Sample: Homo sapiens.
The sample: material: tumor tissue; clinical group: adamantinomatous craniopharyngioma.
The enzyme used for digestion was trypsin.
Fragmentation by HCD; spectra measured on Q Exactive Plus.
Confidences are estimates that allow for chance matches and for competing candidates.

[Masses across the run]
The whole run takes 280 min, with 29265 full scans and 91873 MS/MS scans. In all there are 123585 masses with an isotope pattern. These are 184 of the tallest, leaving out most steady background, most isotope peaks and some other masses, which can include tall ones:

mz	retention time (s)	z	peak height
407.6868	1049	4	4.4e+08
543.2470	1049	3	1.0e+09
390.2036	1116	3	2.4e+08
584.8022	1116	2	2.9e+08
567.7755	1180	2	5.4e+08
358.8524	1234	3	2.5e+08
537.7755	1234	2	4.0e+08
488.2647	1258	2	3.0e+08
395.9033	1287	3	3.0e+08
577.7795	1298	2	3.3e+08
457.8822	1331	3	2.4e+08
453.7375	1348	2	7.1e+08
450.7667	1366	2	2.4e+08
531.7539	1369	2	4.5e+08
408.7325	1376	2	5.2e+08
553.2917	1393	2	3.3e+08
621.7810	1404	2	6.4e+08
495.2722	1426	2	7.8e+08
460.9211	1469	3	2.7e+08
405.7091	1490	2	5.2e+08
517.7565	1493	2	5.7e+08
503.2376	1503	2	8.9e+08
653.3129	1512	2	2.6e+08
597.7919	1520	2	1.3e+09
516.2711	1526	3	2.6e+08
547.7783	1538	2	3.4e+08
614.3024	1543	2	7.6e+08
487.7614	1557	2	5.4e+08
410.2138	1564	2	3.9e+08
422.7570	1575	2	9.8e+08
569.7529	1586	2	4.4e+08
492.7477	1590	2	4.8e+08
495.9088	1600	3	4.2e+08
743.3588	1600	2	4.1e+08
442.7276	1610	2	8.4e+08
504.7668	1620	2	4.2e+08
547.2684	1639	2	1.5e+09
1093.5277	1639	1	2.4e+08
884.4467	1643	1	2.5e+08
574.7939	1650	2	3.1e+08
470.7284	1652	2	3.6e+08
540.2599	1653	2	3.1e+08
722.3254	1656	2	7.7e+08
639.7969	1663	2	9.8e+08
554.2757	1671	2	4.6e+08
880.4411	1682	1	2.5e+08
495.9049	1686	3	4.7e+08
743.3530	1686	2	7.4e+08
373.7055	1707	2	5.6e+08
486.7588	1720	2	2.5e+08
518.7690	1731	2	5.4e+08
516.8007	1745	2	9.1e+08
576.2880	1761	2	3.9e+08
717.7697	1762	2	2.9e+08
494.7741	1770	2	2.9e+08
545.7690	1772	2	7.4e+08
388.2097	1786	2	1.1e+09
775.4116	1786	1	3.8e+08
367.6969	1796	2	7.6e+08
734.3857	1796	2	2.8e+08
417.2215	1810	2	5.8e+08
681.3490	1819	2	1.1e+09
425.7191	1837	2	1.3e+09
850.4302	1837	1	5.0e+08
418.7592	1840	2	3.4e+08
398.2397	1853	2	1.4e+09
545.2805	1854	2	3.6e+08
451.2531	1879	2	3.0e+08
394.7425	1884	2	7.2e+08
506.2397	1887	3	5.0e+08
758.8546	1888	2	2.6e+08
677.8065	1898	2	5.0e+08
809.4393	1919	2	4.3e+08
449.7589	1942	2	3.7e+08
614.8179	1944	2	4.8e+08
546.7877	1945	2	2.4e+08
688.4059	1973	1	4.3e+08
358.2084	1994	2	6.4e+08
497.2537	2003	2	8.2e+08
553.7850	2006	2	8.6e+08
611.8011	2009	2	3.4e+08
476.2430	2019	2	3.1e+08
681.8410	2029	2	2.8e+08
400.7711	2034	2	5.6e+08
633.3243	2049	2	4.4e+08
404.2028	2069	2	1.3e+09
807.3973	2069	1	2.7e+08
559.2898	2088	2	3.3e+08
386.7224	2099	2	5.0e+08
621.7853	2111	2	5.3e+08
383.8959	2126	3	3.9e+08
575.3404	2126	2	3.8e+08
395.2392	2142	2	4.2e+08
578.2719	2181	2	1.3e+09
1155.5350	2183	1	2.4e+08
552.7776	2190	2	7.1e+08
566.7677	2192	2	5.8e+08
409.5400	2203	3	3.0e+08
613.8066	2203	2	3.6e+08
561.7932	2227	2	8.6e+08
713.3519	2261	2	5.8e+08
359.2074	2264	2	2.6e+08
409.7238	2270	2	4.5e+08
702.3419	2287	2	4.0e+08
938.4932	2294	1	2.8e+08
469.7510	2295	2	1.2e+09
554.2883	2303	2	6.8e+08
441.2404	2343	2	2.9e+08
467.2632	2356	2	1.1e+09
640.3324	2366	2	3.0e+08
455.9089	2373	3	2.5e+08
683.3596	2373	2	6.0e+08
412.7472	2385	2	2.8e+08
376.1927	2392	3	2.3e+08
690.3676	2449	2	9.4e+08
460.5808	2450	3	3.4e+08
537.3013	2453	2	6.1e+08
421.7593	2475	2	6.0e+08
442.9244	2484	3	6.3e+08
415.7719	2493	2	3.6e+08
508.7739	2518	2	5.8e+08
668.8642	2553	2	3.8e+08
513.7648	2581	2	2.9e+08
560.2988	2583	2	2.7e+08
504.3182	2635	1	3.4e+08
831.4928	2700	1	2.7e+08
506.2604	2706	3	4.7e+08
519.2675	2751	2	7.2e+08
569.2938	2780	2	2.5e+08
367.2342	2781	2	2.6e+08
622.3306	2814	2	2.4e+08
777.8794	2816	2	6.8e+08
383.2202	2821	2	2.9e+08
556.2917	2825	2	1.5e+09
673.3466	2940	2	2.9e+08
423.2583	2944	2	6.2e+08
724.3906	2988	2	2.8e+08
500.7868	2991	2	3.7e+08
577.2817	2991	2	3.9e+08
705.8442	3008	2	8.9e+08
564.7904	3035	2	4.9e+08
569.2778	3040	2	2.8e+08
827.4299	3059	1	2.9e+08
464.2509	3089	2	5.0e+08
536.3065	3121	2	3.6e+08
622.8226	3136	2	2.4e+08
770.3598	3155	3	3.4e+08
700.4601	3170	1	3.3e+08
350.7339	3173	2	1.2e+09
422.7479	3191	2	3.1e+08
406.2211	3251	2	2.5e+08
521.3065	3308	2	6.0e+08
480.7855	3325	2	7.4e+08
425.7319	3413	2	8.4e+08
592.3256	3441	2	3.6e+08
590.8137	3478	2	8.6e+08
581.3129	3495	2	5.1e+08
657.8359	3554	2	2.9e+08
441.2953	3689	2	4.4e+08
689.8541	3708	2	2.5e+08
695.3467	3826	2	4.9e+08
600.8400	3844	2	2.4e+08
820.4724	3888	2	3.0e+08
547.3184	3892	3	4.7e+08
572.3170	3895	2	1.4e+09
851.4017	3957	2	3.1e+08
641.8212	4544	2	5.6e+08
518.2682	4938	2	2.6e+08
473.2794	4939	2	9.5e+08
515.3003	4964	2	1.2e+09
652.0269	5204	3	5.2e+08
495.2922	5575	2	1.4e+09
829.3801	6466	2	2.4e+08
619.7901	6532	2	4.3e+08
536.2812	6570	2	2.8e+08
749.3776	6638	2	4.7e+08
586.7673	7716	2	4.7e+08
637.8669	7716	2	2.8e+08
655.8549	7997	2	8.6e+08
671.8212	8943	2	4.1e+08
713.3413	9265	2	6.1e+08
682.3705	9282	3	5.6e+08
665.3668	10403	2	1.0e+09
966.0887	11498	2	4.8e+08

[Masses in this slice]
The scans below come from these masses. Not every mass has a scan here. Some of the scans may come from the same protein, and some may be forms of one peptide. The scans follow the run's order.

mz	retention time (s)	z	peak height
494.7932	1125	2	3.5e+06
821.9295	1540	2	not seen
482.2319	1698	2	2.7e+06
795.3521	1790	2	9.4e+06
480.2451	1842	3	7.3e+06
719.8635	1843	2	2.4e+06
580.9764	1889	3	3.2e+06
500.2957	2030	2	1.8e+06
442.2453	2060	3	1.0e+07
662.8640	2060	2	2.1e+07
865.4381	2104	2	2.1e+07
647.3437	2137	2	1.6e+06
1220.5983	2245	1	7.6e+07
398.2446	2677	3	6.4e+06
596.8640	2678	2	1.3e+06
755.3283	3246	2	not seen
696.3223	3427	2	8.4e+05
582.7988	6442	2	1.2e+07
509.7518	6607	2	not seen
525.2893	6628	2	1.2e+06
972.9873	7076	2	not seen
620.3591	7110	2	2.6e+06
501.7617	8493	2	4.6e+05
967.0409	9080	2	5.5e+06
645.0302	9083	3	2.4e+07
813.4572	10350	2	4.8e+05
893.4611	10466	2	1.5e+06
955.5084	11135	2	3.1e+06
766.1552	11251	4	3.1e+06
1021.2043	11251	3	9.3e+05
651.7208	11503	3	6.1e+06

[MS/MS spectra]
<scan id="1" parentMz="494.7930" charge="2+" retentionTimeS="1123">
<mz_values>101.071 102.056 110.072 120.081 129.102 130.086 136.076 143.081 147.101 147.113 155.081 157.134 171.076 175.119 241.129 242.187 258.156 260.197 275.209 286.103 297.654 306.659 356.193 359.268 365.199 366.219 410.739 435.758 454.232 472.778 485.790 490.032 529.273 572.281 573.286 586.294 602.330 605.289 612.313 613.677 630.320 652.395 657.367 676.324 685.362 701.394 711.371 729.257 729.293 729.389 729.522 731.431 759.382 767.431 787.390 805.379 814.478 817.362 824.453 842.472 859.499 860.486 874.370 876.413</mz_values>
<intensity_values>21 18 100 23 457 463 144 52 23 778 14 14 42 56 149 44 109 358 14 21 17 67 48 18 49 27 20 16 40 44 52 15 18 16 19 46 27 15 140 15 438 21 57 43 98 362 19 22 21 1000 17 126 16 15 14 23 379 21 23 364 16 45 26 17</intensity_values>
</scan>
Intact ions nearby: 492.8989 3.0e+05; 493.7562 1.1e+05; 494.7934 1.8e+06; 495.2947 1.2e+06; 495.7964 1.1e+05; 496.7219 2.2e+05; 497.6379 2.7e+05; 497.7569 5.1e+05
Matched peaks: 147.113 y_1 +K; 260.197 y_2 +I; 359.268 y_3 +V; 731.431 y_7; 366.219 y_7++; 258.156 b_2 +TR; 529.273 b_5 +PSS; 630.320 b_6 +T; 729.389 b_7 +V; 365.199 b_7++; 842.472 b_8 +I; 129.102 y_1-H2O; 130.086 y_1-NH3; 242.187 y_2-H2O; 435.758 y_8-NH3++; 241.129 b_2-NH3; 612.313 b_6-H2O; 306.659 b_6-H2O++; 356.193 b_7-H2O++; 602.330 a_6; 701.394 a_7; 814.478 a_8; 485.790 parent-H2O++
Candidate: TRPSSTVIK
Conf.: 99%
Source protein: Heterochromatin protein 1-binding protein 3 (HP1BP3, Q5SSJ5)

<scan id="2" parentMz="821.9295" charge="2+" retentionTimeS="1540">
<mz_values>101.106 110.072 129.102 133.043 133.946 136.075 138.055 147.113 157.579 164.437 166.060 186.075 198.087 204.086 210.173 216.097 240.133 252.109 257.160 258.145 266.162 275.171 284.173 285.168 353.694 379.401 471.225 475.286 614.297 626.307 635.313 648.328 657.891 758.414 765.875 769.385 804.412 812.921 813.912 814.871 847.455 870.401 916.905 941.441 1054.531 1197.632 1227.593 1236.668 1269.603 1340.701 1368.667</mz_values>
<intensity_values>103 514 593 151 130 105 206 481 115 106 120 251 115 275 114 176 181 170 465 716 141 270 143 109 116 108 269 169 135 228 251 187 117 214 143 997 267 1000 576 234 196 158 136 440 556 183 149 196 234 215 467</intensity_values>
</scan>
Matched peaks: 147.113 y_1 +K; 275.171 y_2 +Q; 475.286 y_4 +TV; 285.168 b_2 +QR; 870.401 b_8; 941.441 b_9 +A; 471.225 b_9++; 1054.531 b_10 +L; 1269.603 b_12 +NT; 635.313 b_12++; 1368.667 b_13 +V; 129.102 y_1-H2O; 257.160 y_2-H2O; 258.145 y_2-NH3; 1340.701 y_13-H2O; 626.307 b_12-H2O++; 812.921 parent-H2O++; 198.087 int(NT-H2O); 216.097 int(NT); 101.106 Imm-K
Candidate: QRQEGEAAALNTVQK
Conf.: 99%
Source protein: Rootletin (CROCC, Q5TZA2)

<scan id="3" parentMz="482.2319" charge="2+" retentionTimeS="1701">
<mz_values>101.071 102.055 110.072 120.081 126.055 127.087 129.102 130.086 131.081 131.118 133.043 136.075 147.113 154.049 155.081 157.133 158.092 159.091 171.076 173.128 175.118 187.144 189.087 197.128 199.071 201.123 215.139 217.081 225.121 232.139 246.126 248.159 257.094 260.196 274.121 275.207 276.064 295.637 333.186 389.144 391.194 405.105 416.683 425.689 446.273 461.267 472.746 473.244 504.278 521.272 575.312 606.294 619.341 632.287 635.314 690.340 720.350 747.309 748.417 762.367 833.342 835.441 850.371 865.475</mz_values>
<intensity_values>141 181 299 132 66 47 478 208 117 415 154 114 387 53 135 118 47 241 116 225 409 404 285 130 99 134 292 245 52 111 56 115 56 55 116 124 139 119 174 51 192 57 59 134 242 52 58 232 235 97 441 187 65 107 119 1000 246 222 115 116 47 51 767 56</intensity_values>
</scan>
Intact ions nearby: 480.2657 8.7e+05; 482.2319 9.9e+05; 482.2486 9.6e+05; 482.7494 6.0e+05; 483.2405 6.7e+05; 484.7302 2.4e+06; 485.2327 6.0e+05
Matched peaks: 175.118 y_1 +R; 232.139 y_2 +G; 333.186 y_3 +T; 446.273 y_4 +I; 575.312 y_5 +E; 690.340 y_6 +D; 850.371 y_7 +C(+57.02); 425.689 y_7++; 274.121 b_2 +IC(+57.02); 389.144 b_3 +D; 158.092 y_1-NH3; 833.342 y_7-NH3; 416.683 y_7-H2O++; 246.126 a_2; 405.105 int(C(+57.02)DE); 102.055 Imm-E; 133.043 Imm-C(cam)
Candidate: IC(+57.02)DEITGR
Conf.: 99%
Source protein: Glycerol-3-phosphate dehydrogenase 1-like protein (GPD1L, Q8N335)

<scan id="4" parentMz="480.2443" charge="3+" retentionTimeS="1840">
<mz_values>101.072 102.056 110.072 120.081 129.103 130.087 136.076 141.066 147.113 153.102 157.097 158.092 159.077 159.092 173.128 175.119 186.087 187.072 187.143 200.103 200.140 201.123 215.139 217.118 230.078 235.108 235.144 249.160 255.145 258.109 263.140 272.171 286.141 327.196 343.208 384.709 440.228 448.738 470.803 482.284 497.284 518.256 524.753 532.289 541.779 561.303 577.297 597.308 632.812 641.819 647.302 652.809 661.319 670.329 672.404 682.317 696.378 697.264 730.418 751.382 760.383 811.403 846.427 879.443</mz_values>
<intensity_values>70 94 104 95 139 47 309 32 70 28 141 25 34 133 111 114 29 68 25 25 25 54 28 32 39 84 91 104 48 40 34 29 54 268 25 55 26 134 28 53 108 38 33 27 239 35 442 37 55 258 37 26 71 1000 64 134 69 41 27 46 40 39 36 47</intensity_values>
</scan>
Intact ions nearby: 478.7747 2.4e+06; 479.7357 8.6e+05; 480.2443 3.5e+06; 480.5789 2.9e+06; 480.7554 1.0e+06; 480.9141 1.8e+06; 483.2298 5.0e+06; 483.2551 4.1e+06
Matched peaks: 175.119 y_1 +R; 272.171 y_2 +P; 343.208 y_3 +A; 497.284 y_5 +PG; 327.196 y_6++ +R; 384.709 y_7++ +D; 448.738 y_8++ +Q; 541.779 y_9++ +W; 577.297 y_10++ +A; 641.819 y_11++ +E; 670.329 y_12++ +G; 157.097 b_2 +VG; 286.141 b_3 +E; 632.812 b_12++; 158.092 y_1-NH3; 255.145 y_2-NH3; 751.382 y_7-NH3; 879.443 y_8-NH3; 440.228 y_8-NH3++; 661.319 y_12-H2O++; 129.103 a_2; 159.077 int(GE-CO); 187.072 int(GE); 258.109 int(GEA); 101.072 Imm-Q; 102.056 Imm-E; 159.092 Imm-W
Candidate: VGEAWQDRPGAPR
Conf.: 99%
Source protein: Zinc finger protein 185 (ZNF185, O15231)

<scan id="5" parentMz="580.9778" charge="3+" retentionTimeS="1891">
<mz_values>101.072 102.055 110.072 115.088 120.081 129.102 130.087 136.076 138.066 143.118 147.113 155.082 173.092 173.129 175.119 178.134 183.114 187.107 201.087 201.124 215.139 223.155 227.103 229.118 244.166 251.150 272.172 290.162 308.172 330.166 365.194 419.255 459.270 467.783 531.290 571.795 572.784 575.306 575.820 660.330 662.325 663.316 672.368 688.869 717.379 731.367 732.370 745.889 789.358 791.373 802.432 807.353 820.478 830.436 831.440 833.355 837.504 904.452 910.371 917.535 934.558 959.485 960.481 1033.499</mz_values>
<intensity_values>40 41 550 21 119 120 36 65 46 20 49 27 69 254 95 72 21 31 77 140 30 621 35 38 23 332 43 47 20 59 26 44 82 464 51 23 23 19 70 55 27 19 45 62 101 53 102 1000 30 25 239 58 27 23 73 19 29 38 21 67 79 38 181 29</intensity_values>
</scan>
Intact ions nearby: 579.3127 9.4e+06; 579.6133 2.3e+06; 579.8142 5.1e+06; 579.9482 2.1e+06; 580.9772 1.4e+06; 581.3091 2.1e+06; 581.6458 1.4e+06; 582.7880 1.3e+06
Matched peaks: 175.119 y_1 +R; 272.172 y_2 +P; 837.504 y_7; 419.255 y_7++; 934.558 y_8 +P; 467.783 y_8++; 575.820 y_10++ +SE; 688.869 y_12++ +PE; 717.379 y_13++ +G; 745.889 y_14++ +G; 802.432 y_15++ +I; 251.150 b_2 +HI; 308.172 b_3 +G; 365.194 b_4 +G; 820.478 y_7-NH3; 917.535 y_8-NH3; 459.270 y_8-NH3++; 290.162 b_3-H2O; 789.358 b_8-H2O; 223.155 a_2; 575.306 parent-NH3+++; 155.082 int(GP); 227.103 int(PE); 101.072 Imm-Q; 102.055 Imm-E; 110.072 Imm-H
Candidate: HIGGPESEPPQALRPR
Conf.: 99%
Source protein: Chloride channel CLIC-like protein 1 (CLCC1, Q96S66)

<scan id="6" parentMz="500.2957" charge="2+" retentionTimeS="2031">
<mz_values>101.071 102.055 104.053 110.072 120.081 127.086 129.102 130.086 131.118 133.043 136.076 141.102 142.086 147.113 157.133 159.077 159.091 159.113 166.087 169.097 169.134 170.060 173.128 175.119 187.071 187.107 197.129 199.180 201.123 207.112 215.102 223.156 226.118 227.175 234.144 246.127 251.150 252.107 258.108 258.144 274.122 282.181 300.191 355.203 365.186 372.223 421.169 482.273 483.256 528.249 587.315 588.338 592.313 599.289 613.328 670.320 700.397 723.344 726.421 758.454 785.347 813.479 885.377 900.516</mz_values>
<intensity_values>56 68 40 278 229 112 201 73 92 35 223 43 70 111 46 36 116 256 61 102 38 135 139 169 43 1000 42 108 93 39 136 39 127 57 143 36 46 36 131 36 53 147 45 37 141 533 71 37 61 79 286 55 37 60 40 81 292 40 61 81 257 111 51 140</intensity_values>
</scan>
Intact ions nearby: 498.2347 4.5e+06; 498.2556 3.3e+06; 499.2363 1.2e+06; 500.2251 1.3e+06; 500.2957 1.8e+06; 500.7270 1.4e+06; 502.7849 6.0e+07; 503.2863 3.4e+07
Matched peaks: 147.113 y_1 +K; 372.223 y_3 +PQ; 587.315 y_5 +SQ; 700.397 y_6 +I; 813.479 y_7 +I; 900.516 y_8 +S; 187.107 b_2 +VS; 300.191 b_3 +I; 129.102 y_1-H2O; 130.086 y_1-NH3; 258.144 y_2-NH3; 482.273 y_4-H2O; 483.256 y_4-NH3; 169.097 b_2-H2O; 282.181 b_3-H2O; 159.113 a_2; 173.128 int(SI-CO); 199.180 int(II-CO); 201.123 int(SI); 226.118 int(QP); 227.175 int(II); 101.071 Imm-Q
Candidate: VSIISQPQK
Conf.: 99%
Source protein: FRAS1-related extracellular matrix protein 1 (FREM1, Q5H8C1)
Another precursor seems to contribute: DVDAAYMSK, 2+, precursor 500.22. Ions: 215.102 b_2; 234.144 y_2; 365.186 y_3; 528.249 y_4; 599.289 y_5; 670.320 y_6; 785.347 y_7

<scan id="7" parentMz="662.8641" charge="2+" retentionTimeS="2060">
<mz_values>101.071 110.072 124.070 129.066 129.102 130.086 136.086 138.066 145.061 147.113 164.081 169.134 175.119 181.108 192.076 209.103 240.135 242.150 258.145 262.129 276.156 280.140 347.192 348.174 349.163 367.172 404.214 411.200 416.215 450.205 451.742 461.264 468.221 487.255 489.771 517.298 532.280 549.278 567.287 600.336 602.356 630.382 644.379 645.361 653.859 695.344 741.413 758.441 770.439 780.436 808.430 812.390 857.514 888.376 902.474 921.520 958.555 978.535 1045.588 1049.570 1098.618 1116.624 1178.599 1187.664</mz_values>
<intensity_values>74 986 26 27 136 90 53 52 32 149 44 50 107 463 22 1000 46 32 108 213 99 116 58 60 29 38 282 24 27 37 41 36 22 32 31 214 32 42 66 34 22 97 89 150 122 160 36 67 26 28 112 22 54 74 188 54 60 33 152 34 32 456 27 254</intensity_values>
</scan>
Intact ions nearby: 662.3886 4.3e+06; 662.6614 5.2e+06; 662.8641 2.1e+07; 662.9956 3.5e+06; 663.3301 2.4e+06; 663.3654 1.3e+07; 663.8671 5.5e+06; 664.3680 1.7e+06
Matched peaks: 147.113 y_1 +K; 276.156 y_2 +E; 347.192 y_3 +A; 404.214 y_4 +G; 517.298 y_5 +L; 630.382 y_6 +I; 758.441 y_7 +Q; 857.514 y_8 +V; 958.555 y_9 +T; 1045.588 y_10 +S; 1116.624 y_11 +A; 1187.664 y_12 +A; 209.103 b_2 +HA; 280.140 b_3 +A; 367.172 b_4 +S; 468.221 b_5 +T; 567.287 b_6 +V; 695.344 b_7 +Q; 348.174 b_7++; 808.430 b_8 +I; 921.520 b_9 +L; 461.264 b_9++; 978.535 b_10 +G; 489.771 b_10++; 1049.570 b_11 +A; 129.102 y_1-H2O; 130.086 y_1-NH3; 258.145 y_2-H2O; 741.413 y_7-NH3; 1098.618 y_11-H2O; 262.129 b_3-H2O; 349.163 b_4-H2O; 450.205 b_5-H2O; 549.278 b_6-H2O; 181.108 a_2; 780.436 a_8; 653.859 parent-H2O++; 129.066 int(GA); 242.150 int(QI); 416.215 int(STVQ); 101.071 Imm-Q; 110.072 Imm-H
Candidate: HAASTVQILGAEK
Conf.: 99%
Source protein: Nucleolar protein 58 (NOP58, Q9Y2X3)

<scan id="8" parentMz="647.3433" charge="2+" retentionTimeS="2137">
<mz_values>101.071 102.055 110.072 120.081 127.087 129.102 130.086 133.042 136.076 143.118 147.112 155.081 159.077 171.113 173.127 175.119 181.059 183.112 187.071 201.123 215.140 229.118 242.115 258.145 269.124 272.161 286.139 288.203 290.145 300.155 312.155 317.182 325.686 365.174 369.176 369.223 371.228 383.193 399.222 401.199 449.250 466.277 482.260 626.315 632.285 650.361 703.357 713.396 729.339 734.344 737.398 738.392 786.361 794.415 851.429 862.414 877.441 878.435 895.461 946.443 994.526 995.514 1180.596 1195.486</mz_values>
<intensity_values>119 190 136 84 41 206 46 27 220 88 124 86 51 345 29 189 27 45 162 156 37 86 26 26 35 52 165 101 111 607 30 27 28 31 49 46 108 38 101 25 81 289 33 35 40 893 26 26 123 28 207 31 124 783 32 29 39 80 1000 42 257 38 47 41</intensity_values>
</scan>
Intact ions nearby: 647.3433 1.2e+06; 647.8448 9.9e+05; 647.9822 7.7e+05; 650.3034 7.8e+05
Matched peaks: 175.119 y_1 +R; 369.223 y_3 +PP; 466.277 y_4 +P; 650.361 y_6 +PS; 325.686 y_6++; 737.398 y_7 +S; 794.415 y_8 +G; 895.461 y_9 +T; 994.526 y_10 +V; 1180.596 y_12 +GE; 171.113 b_2 +LG; 300.155 b_3 +E; 399.222 b_4 +V; 449.250 y_4-NH3; 877.441 y_9-H2O; 878.435 y_9-NH3; 482.260 b_5-H2O; 626.315 b_7-H2O; 143.118 a_2; 272.161 a_3; 371.228 a_4; 159.077 int(TG); 173.127 int(VT-CO); 183.112 int(VT-H2O); 187.071 int(GE); 201.123 int(VT); 229.118 int(EV); 242.115 int(GSP); 258.145 int(VTG); 286.139 int(GEV); 369.176 int(SPSP); 102.055 Imm-E
Candidate: LGEVTGSPSPPPR
Conf.: 99%
Source protein: Isoform 3 of Sorbin and SH3 domain-containing protein 2 (SORBS2, O94875-3) (or a close relative)

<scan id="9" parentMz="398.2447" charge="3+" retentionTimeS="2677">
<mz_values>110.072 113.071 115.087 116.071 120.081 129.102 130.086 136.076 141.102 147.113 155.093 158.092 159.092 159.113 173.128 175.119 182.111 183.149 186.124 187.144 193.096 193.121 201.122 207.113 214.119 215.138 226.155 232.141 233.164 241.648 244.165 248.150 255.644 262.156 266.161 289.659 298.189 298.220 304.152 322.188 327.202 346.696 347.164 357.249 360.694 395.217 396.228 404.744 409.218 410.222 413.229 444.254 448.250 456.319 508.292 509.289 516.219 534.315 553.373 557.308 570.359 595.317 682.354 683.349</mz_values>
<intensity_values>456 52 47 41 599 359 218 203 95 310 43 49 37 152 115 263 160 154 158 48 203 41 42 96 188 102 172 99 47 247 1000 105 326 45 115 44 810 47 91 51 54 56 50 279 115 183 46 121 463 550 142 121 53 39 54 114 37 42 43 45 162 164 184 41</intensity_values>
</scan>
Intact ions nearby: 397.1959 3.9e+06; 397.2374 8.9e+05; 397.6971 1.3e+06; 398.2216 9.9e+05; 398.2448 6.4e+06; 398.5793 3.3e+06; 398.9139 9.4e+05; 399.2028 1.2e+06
Matched peaks: 147.113 y_1 +K; 244.165 y_2 +P; 357.249 y_3 +L; 456.319 y_4 +V; 570.359 y_5 +N; 266.161 b_2 +HK; 413.229 b_3 +F; 255.644 b_4++ +P; 129.102 y_1-H2O; 130.086 y_1-NH3; 226.155 y_2-H2O; 248.150 b_2-H2O; 395.217 b_3-H2O; 360.694 b_6-NH3++; 186.124 int(NV-CO); 214.119 int(NV); 327.202 int(INV); 110.072 Imm-H; 120.081 Imm-F
Candidate: HKFPINVLPK
Conf.: 99%
Source protein: FRAS1-related extracellular matrix protein 1 (FREM1, Q5H8C1)

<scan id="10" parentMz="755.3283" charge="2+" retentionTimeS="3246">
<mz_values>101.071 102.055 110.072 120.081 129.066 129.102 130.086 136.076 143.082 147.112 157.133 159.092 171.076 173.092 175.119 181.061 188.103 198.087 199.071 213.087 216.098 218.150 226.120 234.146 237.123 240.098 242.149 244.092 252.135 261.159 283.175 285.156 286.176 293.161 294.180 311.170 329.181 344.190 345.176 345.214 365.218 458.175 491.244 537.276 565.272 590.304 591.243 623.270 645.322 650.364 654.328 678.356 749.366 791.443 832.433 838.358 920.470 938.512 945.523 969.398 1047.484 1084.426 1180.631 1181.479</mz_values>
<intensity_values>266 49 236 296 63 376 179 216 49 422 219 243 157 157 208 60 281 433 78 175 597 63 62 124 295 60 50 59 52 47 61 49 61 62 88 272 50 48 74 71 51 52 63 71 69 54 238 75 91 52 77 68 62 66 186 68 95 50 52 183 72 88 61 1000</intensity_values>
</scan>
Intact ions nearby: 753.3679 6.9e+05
Matched peaks: 147.112 y_1 +K; 623.270 y_5; 838.358 y_7 +NT; 969.398 y_8 +M; 1084.426 y_9 +D; 1181.479 y_10 +P; 591.243 y_10++; 216.098 b_2 +NT; 329.181 b_3 +L; 129.102 y_1-H2O; 130.086 y_1-NH3; 198.087 b_2-H2O; 199.071 b_2-NH3; 311.170 b_3-H2O; 188.103 a_2; 213.087 int(PD); 102.055 Imm-E
Candidate: NTLPDMNTSEMEK
Conf.: 99%
Source protein: TBC1 domain family member 4 (TBC1D4, O60343)

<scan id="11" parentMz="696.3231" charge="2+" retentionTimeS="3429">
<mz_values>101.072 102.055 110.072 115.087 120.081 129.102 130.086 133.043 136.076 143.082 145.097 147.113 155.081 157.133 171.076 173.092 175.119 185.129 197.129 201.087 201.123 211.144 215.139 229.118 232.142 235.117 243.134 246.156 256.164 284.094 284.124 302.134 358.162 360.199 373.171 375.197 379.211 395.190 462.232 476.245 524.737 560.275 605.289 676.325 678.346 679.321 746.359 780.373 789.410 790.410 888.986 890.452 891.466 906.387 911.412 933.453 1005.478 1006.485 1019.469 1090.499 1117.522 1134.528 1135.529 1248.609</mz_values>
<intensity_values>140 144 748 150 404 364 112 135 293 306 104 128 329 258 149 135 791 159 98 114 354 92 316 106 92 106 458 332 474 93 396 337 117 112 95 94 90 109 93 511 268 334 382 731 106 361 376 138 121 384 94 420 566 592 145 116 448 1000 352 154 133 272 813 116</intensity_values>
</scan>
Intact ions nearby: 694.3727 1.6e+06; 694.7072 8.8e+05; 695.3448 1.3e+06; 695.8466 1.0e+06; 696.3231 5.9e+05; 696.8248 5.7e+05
Matched peaks: 175.119 y_1 +R; 360.199 y_3 +GQ; 560.275 y_5 +AE; 746.359 y_6 +W; 906.387 y_7 +C(+57.02); 1019.469 y_8 +L; 1090.499 y_9 +A; 173.092 b_2 +AT; 302.134 b_3 +E; 373.171 b_4 +A; 155.081 b_2-H2O; 284.124 b_3-H2O; 145.097 a_2; 101.072 Imm-Q; 102.055 Imm-E; 133.043 Imm-C(cam)
Candidate: ATEALC(+57.02)WAEGQR
Conf.: 99%
Source protein: U3 small nucleolar RNA-associated protein 4 homolog (UTP4, Q969X6)
Another precursor seems to contribute: AALEDTLAETEAR, 2+, precursor 695.35. Ions: 143.082 b_2; 246.156 y_2; 256.164 b_3; 375.197 y_3; 476.245 y_4; 605.289 y_5; 676.325 y_6; 789.410 y_7; 890.452 y_8; 1005.478 y_9; 1134.528 y_10

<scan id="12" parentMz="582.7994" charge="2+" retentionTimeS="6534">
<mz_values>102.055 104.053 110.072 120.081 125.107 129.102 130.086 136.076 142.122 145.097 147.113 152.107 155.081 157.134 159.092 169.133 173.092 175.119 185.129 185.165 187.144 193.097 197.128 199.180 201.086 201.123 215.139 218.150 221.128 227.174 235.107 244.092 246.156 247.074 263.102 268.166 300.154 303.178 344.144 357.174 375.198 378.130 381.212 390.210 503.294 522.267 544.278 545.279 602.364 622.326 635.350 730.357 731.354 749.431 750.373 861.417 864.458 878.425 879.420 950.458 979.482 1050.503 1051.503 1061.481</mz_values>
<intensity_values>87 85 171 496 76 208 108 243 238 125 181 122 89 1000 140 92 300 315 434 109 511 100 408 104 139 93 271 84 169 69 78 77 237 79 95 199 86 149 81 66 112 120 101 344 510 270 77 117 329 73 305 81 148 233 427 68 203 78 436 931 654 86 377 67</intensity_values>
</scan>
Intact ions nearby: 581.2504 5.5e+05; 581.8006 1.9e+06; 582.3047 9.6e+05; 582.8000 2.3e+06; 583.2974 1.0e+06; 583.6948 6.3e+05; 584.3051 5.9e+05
Matched peaks: 175.119 y_1 +R; 246.156 y_2 +A; 375.198 y_3 +E; 522.267 y_4 +F; 635.350 y_5 +L; 750.373 y_6 +D; 879.420 y_7 +E; 950.458 y_8 +A; 1051.503 y_9 +T; 215.139 b_2 +LT; 861.417 y_7-H2O; 197.128 b_2-H2O; 268.166 b_3-H2O; 187.144 a_2; 102.055 Imm-E; 120.081 Imm-F
Candidate: LTAEDLFEAR
Conf.: 99%
Source protein: Plectin (PLEC, Q15149)

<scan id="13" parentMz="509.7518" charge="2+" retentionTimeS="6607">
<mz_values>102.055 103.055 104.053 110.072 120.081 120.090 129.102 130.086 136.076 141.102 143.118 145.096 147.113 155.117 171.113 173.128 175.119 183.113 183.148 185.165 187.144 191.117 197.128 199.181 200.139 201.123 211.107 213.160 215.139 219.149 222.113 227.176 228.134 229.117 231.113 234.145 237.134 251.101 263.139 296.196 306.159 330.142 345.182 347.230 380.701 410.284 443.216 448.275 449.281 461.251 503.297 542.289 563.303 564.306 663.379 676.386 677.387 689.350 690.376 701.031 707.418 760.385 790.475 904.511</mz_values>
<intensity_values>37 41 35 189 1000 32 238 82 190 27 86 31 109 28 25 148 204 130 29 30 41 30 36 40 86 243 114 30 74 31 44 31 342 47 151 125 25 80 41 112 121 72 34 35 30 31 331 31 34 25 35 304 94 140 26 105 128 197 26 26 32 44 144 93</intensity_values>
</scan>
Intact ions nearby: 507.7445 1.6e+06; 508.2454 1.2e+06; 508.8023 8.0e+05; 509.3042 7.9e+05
Matched peaks: 175.119 y_1 +R; 306.159 y_2 +M; 443.216 y_3 +H; 542.289 y_4 +V; 689.350 y_5 +F; 345.182 y_5++; 760.385 y_6 +A; 380.701 y_6++; 330.142 b_3 +(-17.03)-QFA; 231.113 a_2; 237.134 int(VH); 104.053 Imm-M; 110.072 Imm-H; 120.081 Imm-F
Candidate: (-17.03)-QFAFVHMR
Conf.: 99%
Source protein: RNA-binding protein 14 (RBM14, Q96PK6)
Another precursor seems to contribute: LNILDTLSK, 2+, precursor 508.80. Ions: 147.113 y_1; 228.134 b_2; 234.145 y_2; 347.230 y_3; 448.275 y_4; 563.303 y_5; 676.386 y_6

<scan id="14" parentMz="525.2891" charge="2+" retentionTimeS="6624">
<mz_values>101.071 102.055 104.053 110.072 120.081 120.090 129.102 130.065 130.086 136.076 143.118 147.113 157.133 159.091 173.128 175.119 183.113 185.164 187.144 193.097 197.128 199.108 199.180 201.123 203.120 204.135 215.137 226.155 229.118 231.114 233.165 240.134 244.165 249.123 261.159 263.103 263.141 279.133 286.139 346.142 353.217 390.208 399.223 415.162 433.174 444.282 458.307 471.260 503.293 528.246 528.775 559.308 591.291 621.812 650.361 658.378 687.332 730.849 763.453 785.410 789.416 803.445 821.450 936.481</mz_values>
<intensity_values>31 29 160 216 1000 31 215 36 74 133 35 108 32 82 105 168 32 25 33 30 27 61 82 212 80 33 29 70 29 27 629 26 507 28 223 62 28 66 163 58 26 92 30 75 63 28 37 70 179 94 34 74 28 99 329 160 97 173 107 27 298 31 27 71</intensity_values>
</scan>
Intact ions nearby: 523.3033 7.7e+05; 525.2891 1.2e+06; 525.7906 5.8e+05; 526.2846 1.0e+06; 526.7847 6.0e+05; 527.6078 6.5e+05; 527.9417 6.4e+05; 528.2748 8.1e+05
Matched peaks: 147.113 y_1 +K; 244.165 y_2 +P; 444.282 y_4 +SI; 559.308 y_5 +D; 658.378 y_6 +V; 789.416 y_7 +M; 936.481 y_8 +F; 261.159 b_2 +LF; 129.102 y_1-H2O; 130.086 y_1-NH3; 226.155 y_2-H2O; 233.165 a_2; 173.128 int(SI-CO); 183.113 int(SI-H2O); 201.123 int(SI); 203.120 int(MV-CO); 231.114 int(MV); 346.142 int(MVD); 433.174 int(MVDS); 104.053 Imm-M; 120.081 Imm-F
Candidate: LFMVDSIPK
Conf.: 99%
Source protein: FRAS1-related extracellular matrix protein 1 (FREM1, Q5H8C1)

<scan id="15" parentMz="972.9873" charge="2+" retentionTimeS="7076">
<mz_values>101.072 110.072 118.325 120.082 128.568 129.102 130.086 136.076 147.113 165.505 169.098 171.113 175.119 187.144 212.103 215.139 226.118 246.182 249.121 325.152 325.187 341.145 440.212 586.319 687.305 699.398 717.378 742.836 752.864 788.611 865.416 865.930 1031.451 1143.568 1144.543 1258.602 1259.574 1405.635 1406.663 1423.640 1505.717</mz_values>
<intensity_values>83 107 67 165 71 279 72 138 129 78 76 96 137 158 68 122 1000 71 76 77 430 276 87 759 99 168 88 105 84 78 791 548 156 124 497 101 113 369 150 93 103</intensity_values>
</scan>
Matched peaks: 147.113 y_1 +K; 246.182 y_2 +V; 586.319 y_5 +PNE; 699.398 y_6 +L; 1143.568 y_9 +C(+57.02)HF; 1258.602 y_10 +D; 1405.635 y_11 +F; 752.864 y_12++ +V; 865.416 y_14++ +PQ; 215.139 b_2 +LT; 129.102 y_1-H2O; 130.086 y_1-NH3; 187.144 a_2; 325.187 int(PQV); 341.145 int(PNE); 440.212 int(PNEV); 101.072 Imm-Q; 110.072 Imm-H; 120.082 Imm-F
Candidate: LTPQVFDC(+57.02)HFLPNEVK via the M+1 peak
Conf.: 99%
Source protein: FRAS1-related extracellular matrix protein 1 (FREM1, Q5H8C1)

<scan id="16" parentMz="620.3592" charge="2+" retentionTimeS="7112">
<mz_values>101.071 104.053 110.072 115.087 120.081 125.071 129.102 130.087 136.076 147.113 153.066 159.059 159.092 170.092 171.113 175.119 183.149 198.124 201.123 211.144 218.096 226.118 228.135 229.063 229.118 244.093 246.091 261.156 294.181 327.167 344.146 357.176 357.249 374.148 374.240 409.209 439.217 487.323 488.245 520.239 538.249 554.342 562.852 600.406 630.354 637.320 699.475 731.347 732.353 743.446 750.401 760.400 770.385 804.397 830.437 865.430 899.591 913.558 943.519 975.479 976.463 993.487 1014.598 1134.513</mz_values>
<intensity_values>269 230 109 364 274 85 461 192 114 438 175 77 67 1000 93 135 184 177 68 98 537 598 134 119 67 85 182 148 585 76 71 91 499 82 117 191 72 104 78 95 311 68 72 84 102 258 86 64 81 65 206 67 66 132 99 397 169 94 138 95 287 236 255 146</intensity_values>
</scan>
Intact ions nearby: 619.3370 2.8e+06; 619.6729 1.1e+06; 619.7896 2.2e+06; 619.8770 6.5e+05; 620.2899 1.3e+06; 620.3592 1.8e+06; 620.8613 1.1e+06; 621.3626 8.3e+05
Matched peaks: 147.113 y_1 +K; 357.249 y_3 +PL; 743.446 y_6 +C(+57.02)LL; 913.558 y_8 +GL; 1014.598 y_9 +T; 226.118 b_2 +PQ; 327.167 b_3 +T; 770.385 b_7; 129.102 y_1-H2O; 130.087 y_1-NH3; 198.124 a_2; 101.071 Imm-Q
Candidate: PQTGLC(+57.02)LLPLK
Conf.: 99%
Source protein: Plectin (PLEC, Q15149)

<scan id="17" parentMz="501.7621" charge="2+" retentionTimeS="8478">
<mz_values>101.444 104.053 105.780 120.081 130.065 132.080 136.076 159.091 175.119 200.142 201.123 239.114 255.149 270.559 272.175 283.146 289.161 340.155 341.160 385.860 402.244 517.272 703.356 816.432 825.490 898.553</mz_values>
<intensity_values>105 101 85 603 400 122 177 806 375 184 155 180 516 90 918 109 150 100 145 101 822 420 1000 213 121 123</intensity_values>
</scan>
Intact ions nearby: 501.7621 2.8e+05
Matched peaks: 175.119 y_1 +R; 289.161 y_3 +GG; 402.244 y_4 +I; 517.272 y_5 +D; 703.356 y_6 +W; 816.432 y_7 +L; 272.175 a_2; 159.091 Imm-W
Candidate: WLWDIGGR
Conf.: 99%
Source protein: FRAS1-related extracellular matrix protein 1 (FREM1, Q5H8C1)

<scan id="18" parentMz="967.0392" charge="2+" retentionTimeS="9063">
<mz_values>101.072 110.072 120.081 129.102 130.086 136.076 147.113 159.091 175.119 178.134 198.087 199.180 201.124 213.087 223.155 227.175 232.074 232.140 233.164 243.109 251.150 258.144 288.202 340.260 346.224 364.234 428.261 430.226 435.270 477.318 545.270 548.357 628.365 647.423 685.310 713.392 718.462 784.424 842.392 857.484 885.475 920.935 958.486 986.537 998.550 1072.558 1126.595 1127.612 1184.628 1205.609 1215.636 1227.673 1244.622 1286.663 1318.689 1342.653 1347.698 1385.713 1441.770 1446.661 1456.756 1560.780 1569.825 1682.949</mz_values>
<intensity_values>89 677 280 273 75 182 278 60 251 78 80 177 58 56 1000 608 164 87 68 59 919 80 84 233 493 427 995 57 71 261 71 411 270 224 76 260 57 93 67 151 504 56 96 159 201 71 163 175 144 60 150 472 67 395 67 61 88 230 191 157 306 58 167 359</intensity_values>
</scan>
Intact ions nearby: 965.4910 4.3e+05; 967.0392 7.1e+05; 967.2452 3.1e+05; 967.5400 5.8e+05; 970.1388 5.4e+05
Matched peaks: 147.113 y_1 +K; 986.537 y_8; 1215.636 y_10 +ND; 1286.663 y_11 +A; 1385.713 y_12 +V; 1456.756 y_13 +A; 1569.825 y_14 +L; 1682.949 y_15 +L; 251.150 b_2 +HI; 364.234 b_3 +L; 477.318 b_4 +L; 548.357 b_5 +A; 647.423 b_6 +V; 718.462 b_7 +A; 1205.609 b_11; 1318.689 b_12 +L; 1560.780 b_14 +NQ; 129.102 y_1-H2O; 130.086 y_1-NH3; 346.224 b_3-H2O; 885.475 b_16-NH3++; 223.155 a_2; 199.180 int(IL-CO); 227.175 int(IL); 243.109 int(NQ); 340.260 int(ILL); 101.072 Imm-Q; 110.072 Imm-H
Candidate: HILLAVANDEELNQLLK
Conf.: 99%
Source protein: Core histone macro-H2A.1 (MACROH2A1, O75367) (or a close relative)

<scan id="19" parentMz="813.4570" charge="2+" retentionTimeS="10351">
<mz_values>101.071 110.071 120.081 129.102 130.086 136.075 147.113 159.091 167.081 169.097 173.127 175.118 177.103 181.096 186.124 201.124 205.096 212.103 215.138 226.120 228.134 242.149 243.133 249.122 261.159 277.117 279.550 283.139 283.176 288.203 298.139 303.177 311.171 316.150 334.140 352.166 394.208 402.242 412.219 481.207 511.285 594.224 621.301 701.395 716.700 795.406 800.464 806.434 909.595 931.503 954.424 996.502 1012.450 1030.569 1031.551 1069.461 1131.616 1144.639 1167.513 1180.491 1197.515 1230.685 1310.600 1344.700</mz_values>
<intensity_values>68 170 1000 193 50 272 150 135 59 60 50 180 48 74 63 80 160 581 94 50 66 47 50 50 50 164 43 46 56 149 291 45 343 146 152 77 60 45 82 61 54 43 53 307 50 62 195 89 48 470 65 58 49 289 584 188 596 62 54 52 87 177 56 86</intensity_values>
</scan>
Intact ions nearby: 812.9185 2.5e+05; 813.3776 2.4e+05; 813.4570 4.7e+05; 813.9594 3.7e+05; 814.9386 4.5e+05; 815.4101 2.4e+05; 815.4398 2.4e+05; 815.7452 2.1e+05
Matched peaks: 175.118 y_1 +R; 303.177 y_3 +GA; 402.242 y_4 +V; 701.395 y_7 +GEL; 800.464 y_8 +V; 931.503 y_9 +M; 1030.569 y_10 +V; 1131.616 y_11 +T; 1230.685 y_12 +V; 228.134 int(VGA); 283.139 int(APN); 311.171 int(PNV); 412.219 int(PNVT); 511.285 int(PNVTV)
Candidate: IAPNVTVMVGELVGAR
Conf.: 99%
Source protein: Nucleolar protein 58 (NOP58, Q9Y2X3)

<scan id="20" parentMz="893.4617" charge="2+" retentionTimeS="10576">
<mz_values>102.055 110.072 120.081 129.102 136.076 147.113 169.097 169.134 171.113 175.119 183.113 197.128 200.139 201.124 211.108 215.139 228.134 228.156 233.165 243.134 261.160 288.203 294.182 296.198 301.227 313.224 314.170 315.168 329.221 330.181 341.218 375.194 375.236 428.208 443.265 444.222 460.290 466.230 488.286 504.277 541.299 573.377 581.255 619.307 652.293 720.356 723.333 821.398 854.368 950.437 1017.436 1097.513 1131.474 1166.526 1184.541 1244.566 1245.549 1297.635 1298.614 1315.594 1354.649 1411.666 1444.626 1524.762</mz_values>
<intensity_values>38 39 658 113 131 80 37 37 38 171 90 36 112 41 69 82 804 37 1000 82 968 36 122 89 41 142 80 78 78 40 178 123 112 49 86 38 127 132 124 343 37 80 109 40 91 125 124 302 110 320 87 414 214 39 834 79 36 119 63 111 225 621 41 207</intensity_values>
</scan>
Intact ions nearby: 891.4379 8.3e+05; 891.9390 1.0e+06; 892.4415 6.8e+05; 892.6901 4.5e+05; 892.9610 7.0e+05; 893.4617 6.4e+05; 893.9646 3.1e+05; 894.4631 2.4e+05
Matched peaks: no ion series assigned
Candidate: none found

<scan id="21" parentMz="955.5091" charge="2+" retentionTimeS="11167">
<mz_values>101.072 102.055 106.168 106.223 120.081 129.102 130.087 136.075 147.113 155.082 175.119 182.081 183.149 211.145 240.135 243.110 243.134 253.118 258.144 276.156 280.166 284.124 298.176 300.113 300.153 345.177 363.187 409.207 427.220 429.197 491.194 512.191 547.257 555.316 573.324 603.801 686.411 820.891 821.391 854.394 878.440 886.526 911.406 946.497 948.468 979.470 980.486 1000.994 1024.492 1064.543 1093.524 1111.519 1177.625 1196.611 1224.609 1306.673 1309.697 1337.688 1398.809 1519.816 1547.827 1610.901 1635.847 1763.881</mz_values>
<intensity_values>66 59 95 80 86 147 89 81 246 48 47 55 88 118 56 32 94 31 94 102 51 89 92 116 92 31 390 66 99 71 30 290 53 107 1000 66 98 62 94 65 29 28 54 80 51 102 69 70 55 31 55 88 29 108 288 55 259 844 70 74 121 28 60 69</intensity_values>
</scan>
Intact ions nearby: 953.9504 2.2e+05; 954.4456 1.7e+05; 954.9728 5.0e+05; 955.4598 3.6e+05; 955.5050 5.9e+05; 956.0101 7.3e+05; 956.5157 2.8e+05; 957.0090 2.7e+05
Matched peaks: 147.113 y_1 +K; 276.156 y_2 +E; 363.187 y_3 +S; 573.324 y_5 +PL; 686.411 y_6 +L; 886.526 y_8 +SL; 1398.809 y_13; 1610.901 y_15 +PD; 300.113 b_2 +C(+39.99)R; 512.191 b_4 +PD; 854.394 b_7 +QLT; 911.406 b_8 +G; 1024.492 b_9 +L; 1111.519 b_10 +S; 1224.609 b_11 +L; 1337.688 b_12 +L; 1547.827 b_14 +PL; 1763.881 b_16 +SE; 129.102 y_1-H2O; 130.087 y_1-NH3; 258.144 y_2-H2O; 345.177 y_3-H2O; 555.316 y_5-H2O; 547.257 b_10-H2O++; 603.801 b_11-H2O++; 1196.611 a_11; 1309.697 a_12; 946.497 parent-H2O++; 183.149 int(LP-CO); 211.145 int(LP); 280.166 int(PLS-H2O); 298.176 int(PLS); 427.220 int(PLSE); 101.072 Imm-Q; 102.055 Imm-E
Candidate: C(+39.99)RPDQLTGLSLLPLSEK
Conf.: 75%
Lower-ranked matches: anything else (25%)
Source protein: Plectin (PLEC, Q15149), if the peptide is right

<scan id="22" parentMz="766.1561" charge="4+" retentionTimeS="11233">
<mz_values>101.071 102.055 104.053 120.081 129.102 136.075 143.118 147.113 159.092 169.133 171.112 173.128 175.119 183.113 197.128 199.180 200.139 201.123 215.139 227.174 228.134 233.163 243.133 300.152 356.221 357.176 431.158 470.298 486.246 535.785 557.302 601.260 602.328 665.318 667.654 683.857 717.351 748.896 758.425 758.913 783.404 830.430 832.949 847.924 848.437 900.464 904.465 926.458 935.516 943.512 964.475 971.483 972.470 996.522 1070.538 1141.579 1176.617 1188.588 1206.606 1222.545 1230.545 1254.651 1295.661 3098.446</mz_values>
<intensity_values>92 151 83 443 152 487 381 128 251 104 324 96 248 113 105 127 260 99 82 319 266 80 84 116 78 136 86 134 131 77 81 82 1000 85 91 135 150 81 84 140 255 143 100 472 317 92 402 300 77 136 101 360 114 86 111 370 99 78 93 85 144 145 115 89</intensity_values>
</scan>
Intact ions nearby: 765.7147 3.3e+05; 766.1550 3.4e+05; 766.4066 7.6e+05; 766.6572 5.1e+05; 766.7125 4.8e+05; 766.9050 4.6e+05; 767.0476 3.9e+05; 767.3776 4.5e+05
Matched peaks: 175.119 y_1 +R; 602.328 y_6; 717.351 y_7 +D; 830.430 y_8 +I; 943.512 y_9 +I; 1295.661 y_13; 683.857 y_14++ +A; 783.404 y_16++ +AQ; 847.924 y_17++ +E; 904.465 y_18++ +L; 996.522 y_20++ +AL; 470.298 b_4; 900.464 b_8; 971.483 b_9 +A; 486.246 b_9++; 1070.538 b_10 +V; 535.785 b_10++; 1141.579 b_11 +A; 748.896 b_14++ +LLE; 848.437 b_16++ +AQ; 143.118 int(AV-CO); 171.112 int(AV); 199.180 int(LL-CO); 215.139 int(LE-CO); 227.174 int(LL); 243.133 int(LE); 357.176 int(PATS); 431.158 int(PSDM); 601.260 int(PSDMAV); 101.071 Imm-Q; 102.055 Imm-E; 104.053 Imm-M
Candidate: KDLLPSDMAVALLEAQAGTGHIIDPATSAR
Conf.: 99%
Source protein: Plectin (PLEC, Q15149)

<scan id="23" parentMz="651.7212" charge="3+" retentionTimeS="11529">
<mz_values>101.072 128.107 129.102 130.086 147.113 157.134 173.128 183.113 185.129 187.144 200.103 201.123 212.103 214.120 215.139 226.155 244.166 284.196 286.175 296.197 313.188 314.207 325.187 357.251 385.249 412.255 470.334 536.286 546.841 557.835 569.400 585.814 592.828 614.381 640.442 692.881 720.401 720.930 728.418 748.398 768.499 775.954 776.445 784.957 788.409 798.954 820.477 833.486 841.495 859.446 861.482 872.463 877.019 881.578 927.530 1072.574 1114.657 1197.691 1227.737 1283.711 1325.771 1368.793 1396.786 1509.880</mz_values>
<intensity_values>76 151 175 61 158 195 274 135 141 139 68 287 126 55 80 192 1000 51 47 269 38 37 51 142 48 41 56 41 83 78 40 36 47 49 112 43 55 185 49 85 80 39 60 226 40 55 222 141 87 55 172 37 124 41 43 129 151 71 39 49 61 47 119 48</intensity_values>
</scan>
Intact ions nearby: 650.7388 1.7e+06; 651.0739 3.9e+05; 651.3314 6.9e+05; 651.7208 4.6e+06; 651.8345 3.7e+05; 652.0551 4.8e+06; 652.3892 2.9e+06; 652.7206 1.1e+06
Matched peaks: 147.113 y_1 +K; 1368.793 y_13; 820.477 y_16++ +GIT; 877.019 y_17++ +L; 129.102 y_1-H2O; 130.086 y_1-NH3; 183.113 b_2-NH3; 296.197 b_3-NH3
Candidate: KALGITLIKGIDEGPEGLK via the M+1 peak
Conf.: 55%
Lower-ranked matches: ALSLLLDIDKIKSQNPGK (15%); anything else (30%)
Source protein: Glycerol-3-phosphate dehydrogenase 1-like protein (GPD1L, Q8N335), if the peptide is right

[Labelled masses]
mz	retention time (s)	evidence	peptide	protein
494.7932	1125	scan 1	TRPSSTVIK	HP1BP3
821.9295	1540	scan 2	QRQEGEAAALNTVQK	CROCC
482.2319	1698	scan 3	IC(+57.02)DEITGR	GPD1L
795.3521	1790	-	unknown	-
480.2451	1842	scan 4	VGEAWQDRPGAPR	ZNF185
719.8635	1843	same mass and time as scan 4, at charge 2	VGEAWQDRPGAPR	ZNF185
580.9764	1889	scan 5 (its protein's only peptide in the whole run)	HIGGPESEPPQALRPR	CLCC1 (rests on one peptide)
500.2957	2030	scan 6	VSIISQPQK	FREM1
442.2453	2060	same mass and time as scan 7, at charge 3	HAASTVQILGAEK	NOP58
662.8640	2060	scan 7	HAASTVQILGAEK	NOP58
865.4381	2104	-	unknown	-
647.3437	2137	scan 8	LGEVTGSPSPPPR	SORBS2 (or a close relative)
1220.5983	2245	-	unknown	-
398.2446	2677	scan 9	HKFPINVLPK	FREM1
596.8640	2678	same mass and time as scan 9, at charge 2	HKFPINVLPK	FREM1
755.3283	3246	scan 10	NTLPDMNTSEMEK	TBC1D4
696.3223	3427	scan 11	ATEALC(+57.02)WAEGQR	UTP4
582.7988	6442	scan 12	LTAEDLFEAR	PLEC
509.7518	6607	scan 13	(-17.03)-QFAFVHMR	RBM14
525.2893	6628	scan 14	LFMVDSIPK	FREM1
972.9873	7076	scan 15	LTPQVFDC(+57.02)HFLPNEVK via the M+1 peak	FREM1
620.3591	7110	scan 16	PQTGLC(+57.02)LLPLK	PLEC
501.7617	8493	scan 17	WLWDIGGR	FREM1
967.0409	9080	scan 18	HILLAVANDEELNQLLK	MACROH2A1 (or a close relative)
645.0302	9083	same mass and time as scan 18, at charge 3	HILLAVANDEELNQLLK	MACROH2A1 (or a close relative)
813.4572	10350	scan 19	IAPNVTVMVGELVGAR	NOP58
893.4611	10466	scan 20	unknown	-
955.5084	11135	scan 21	C(+39.99)RPDQLTGLSLLPLSEK (uncertain)	PLEC, if the peptide is right
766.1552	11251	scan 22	KDLLPSDMAVALLEAQAGTGHIIDPATSAR	PLEC
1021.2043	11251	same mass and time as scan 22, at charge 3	KDLLPSDMAVALLEAQAGTGHIIDPATSAR	PLEC
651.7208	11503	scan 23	KALGITLIKGIDEGPEGLK via the M+1 peak (uncertain)	GPD1L, if the peptide is right

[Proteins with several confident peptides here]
- Scans 6, 9, 14, 15 and 17: 5 peptides of FRAS1-related extracellular matrix protein 1 (FREM1, Q5H8C1). These scans cover residues 75-90, 508-517, 700-708, 1971-1979 and 2101-2108 of its 2179 residues.
- Scans 7 and 19: 2 peptides of Nucleolar protein 58 (NOP58, Q9Y2X3). These scans cover residues 282-297 and 311-323 of its 529 residues.
- Scans 12, 16 and 22: 3 peptides of Plectin (PLEC, Q15149). These scans cover residues 3183-3212, 3784-3793 and 4249-4259 of its 4684 residues. Scan 21 may belong here too.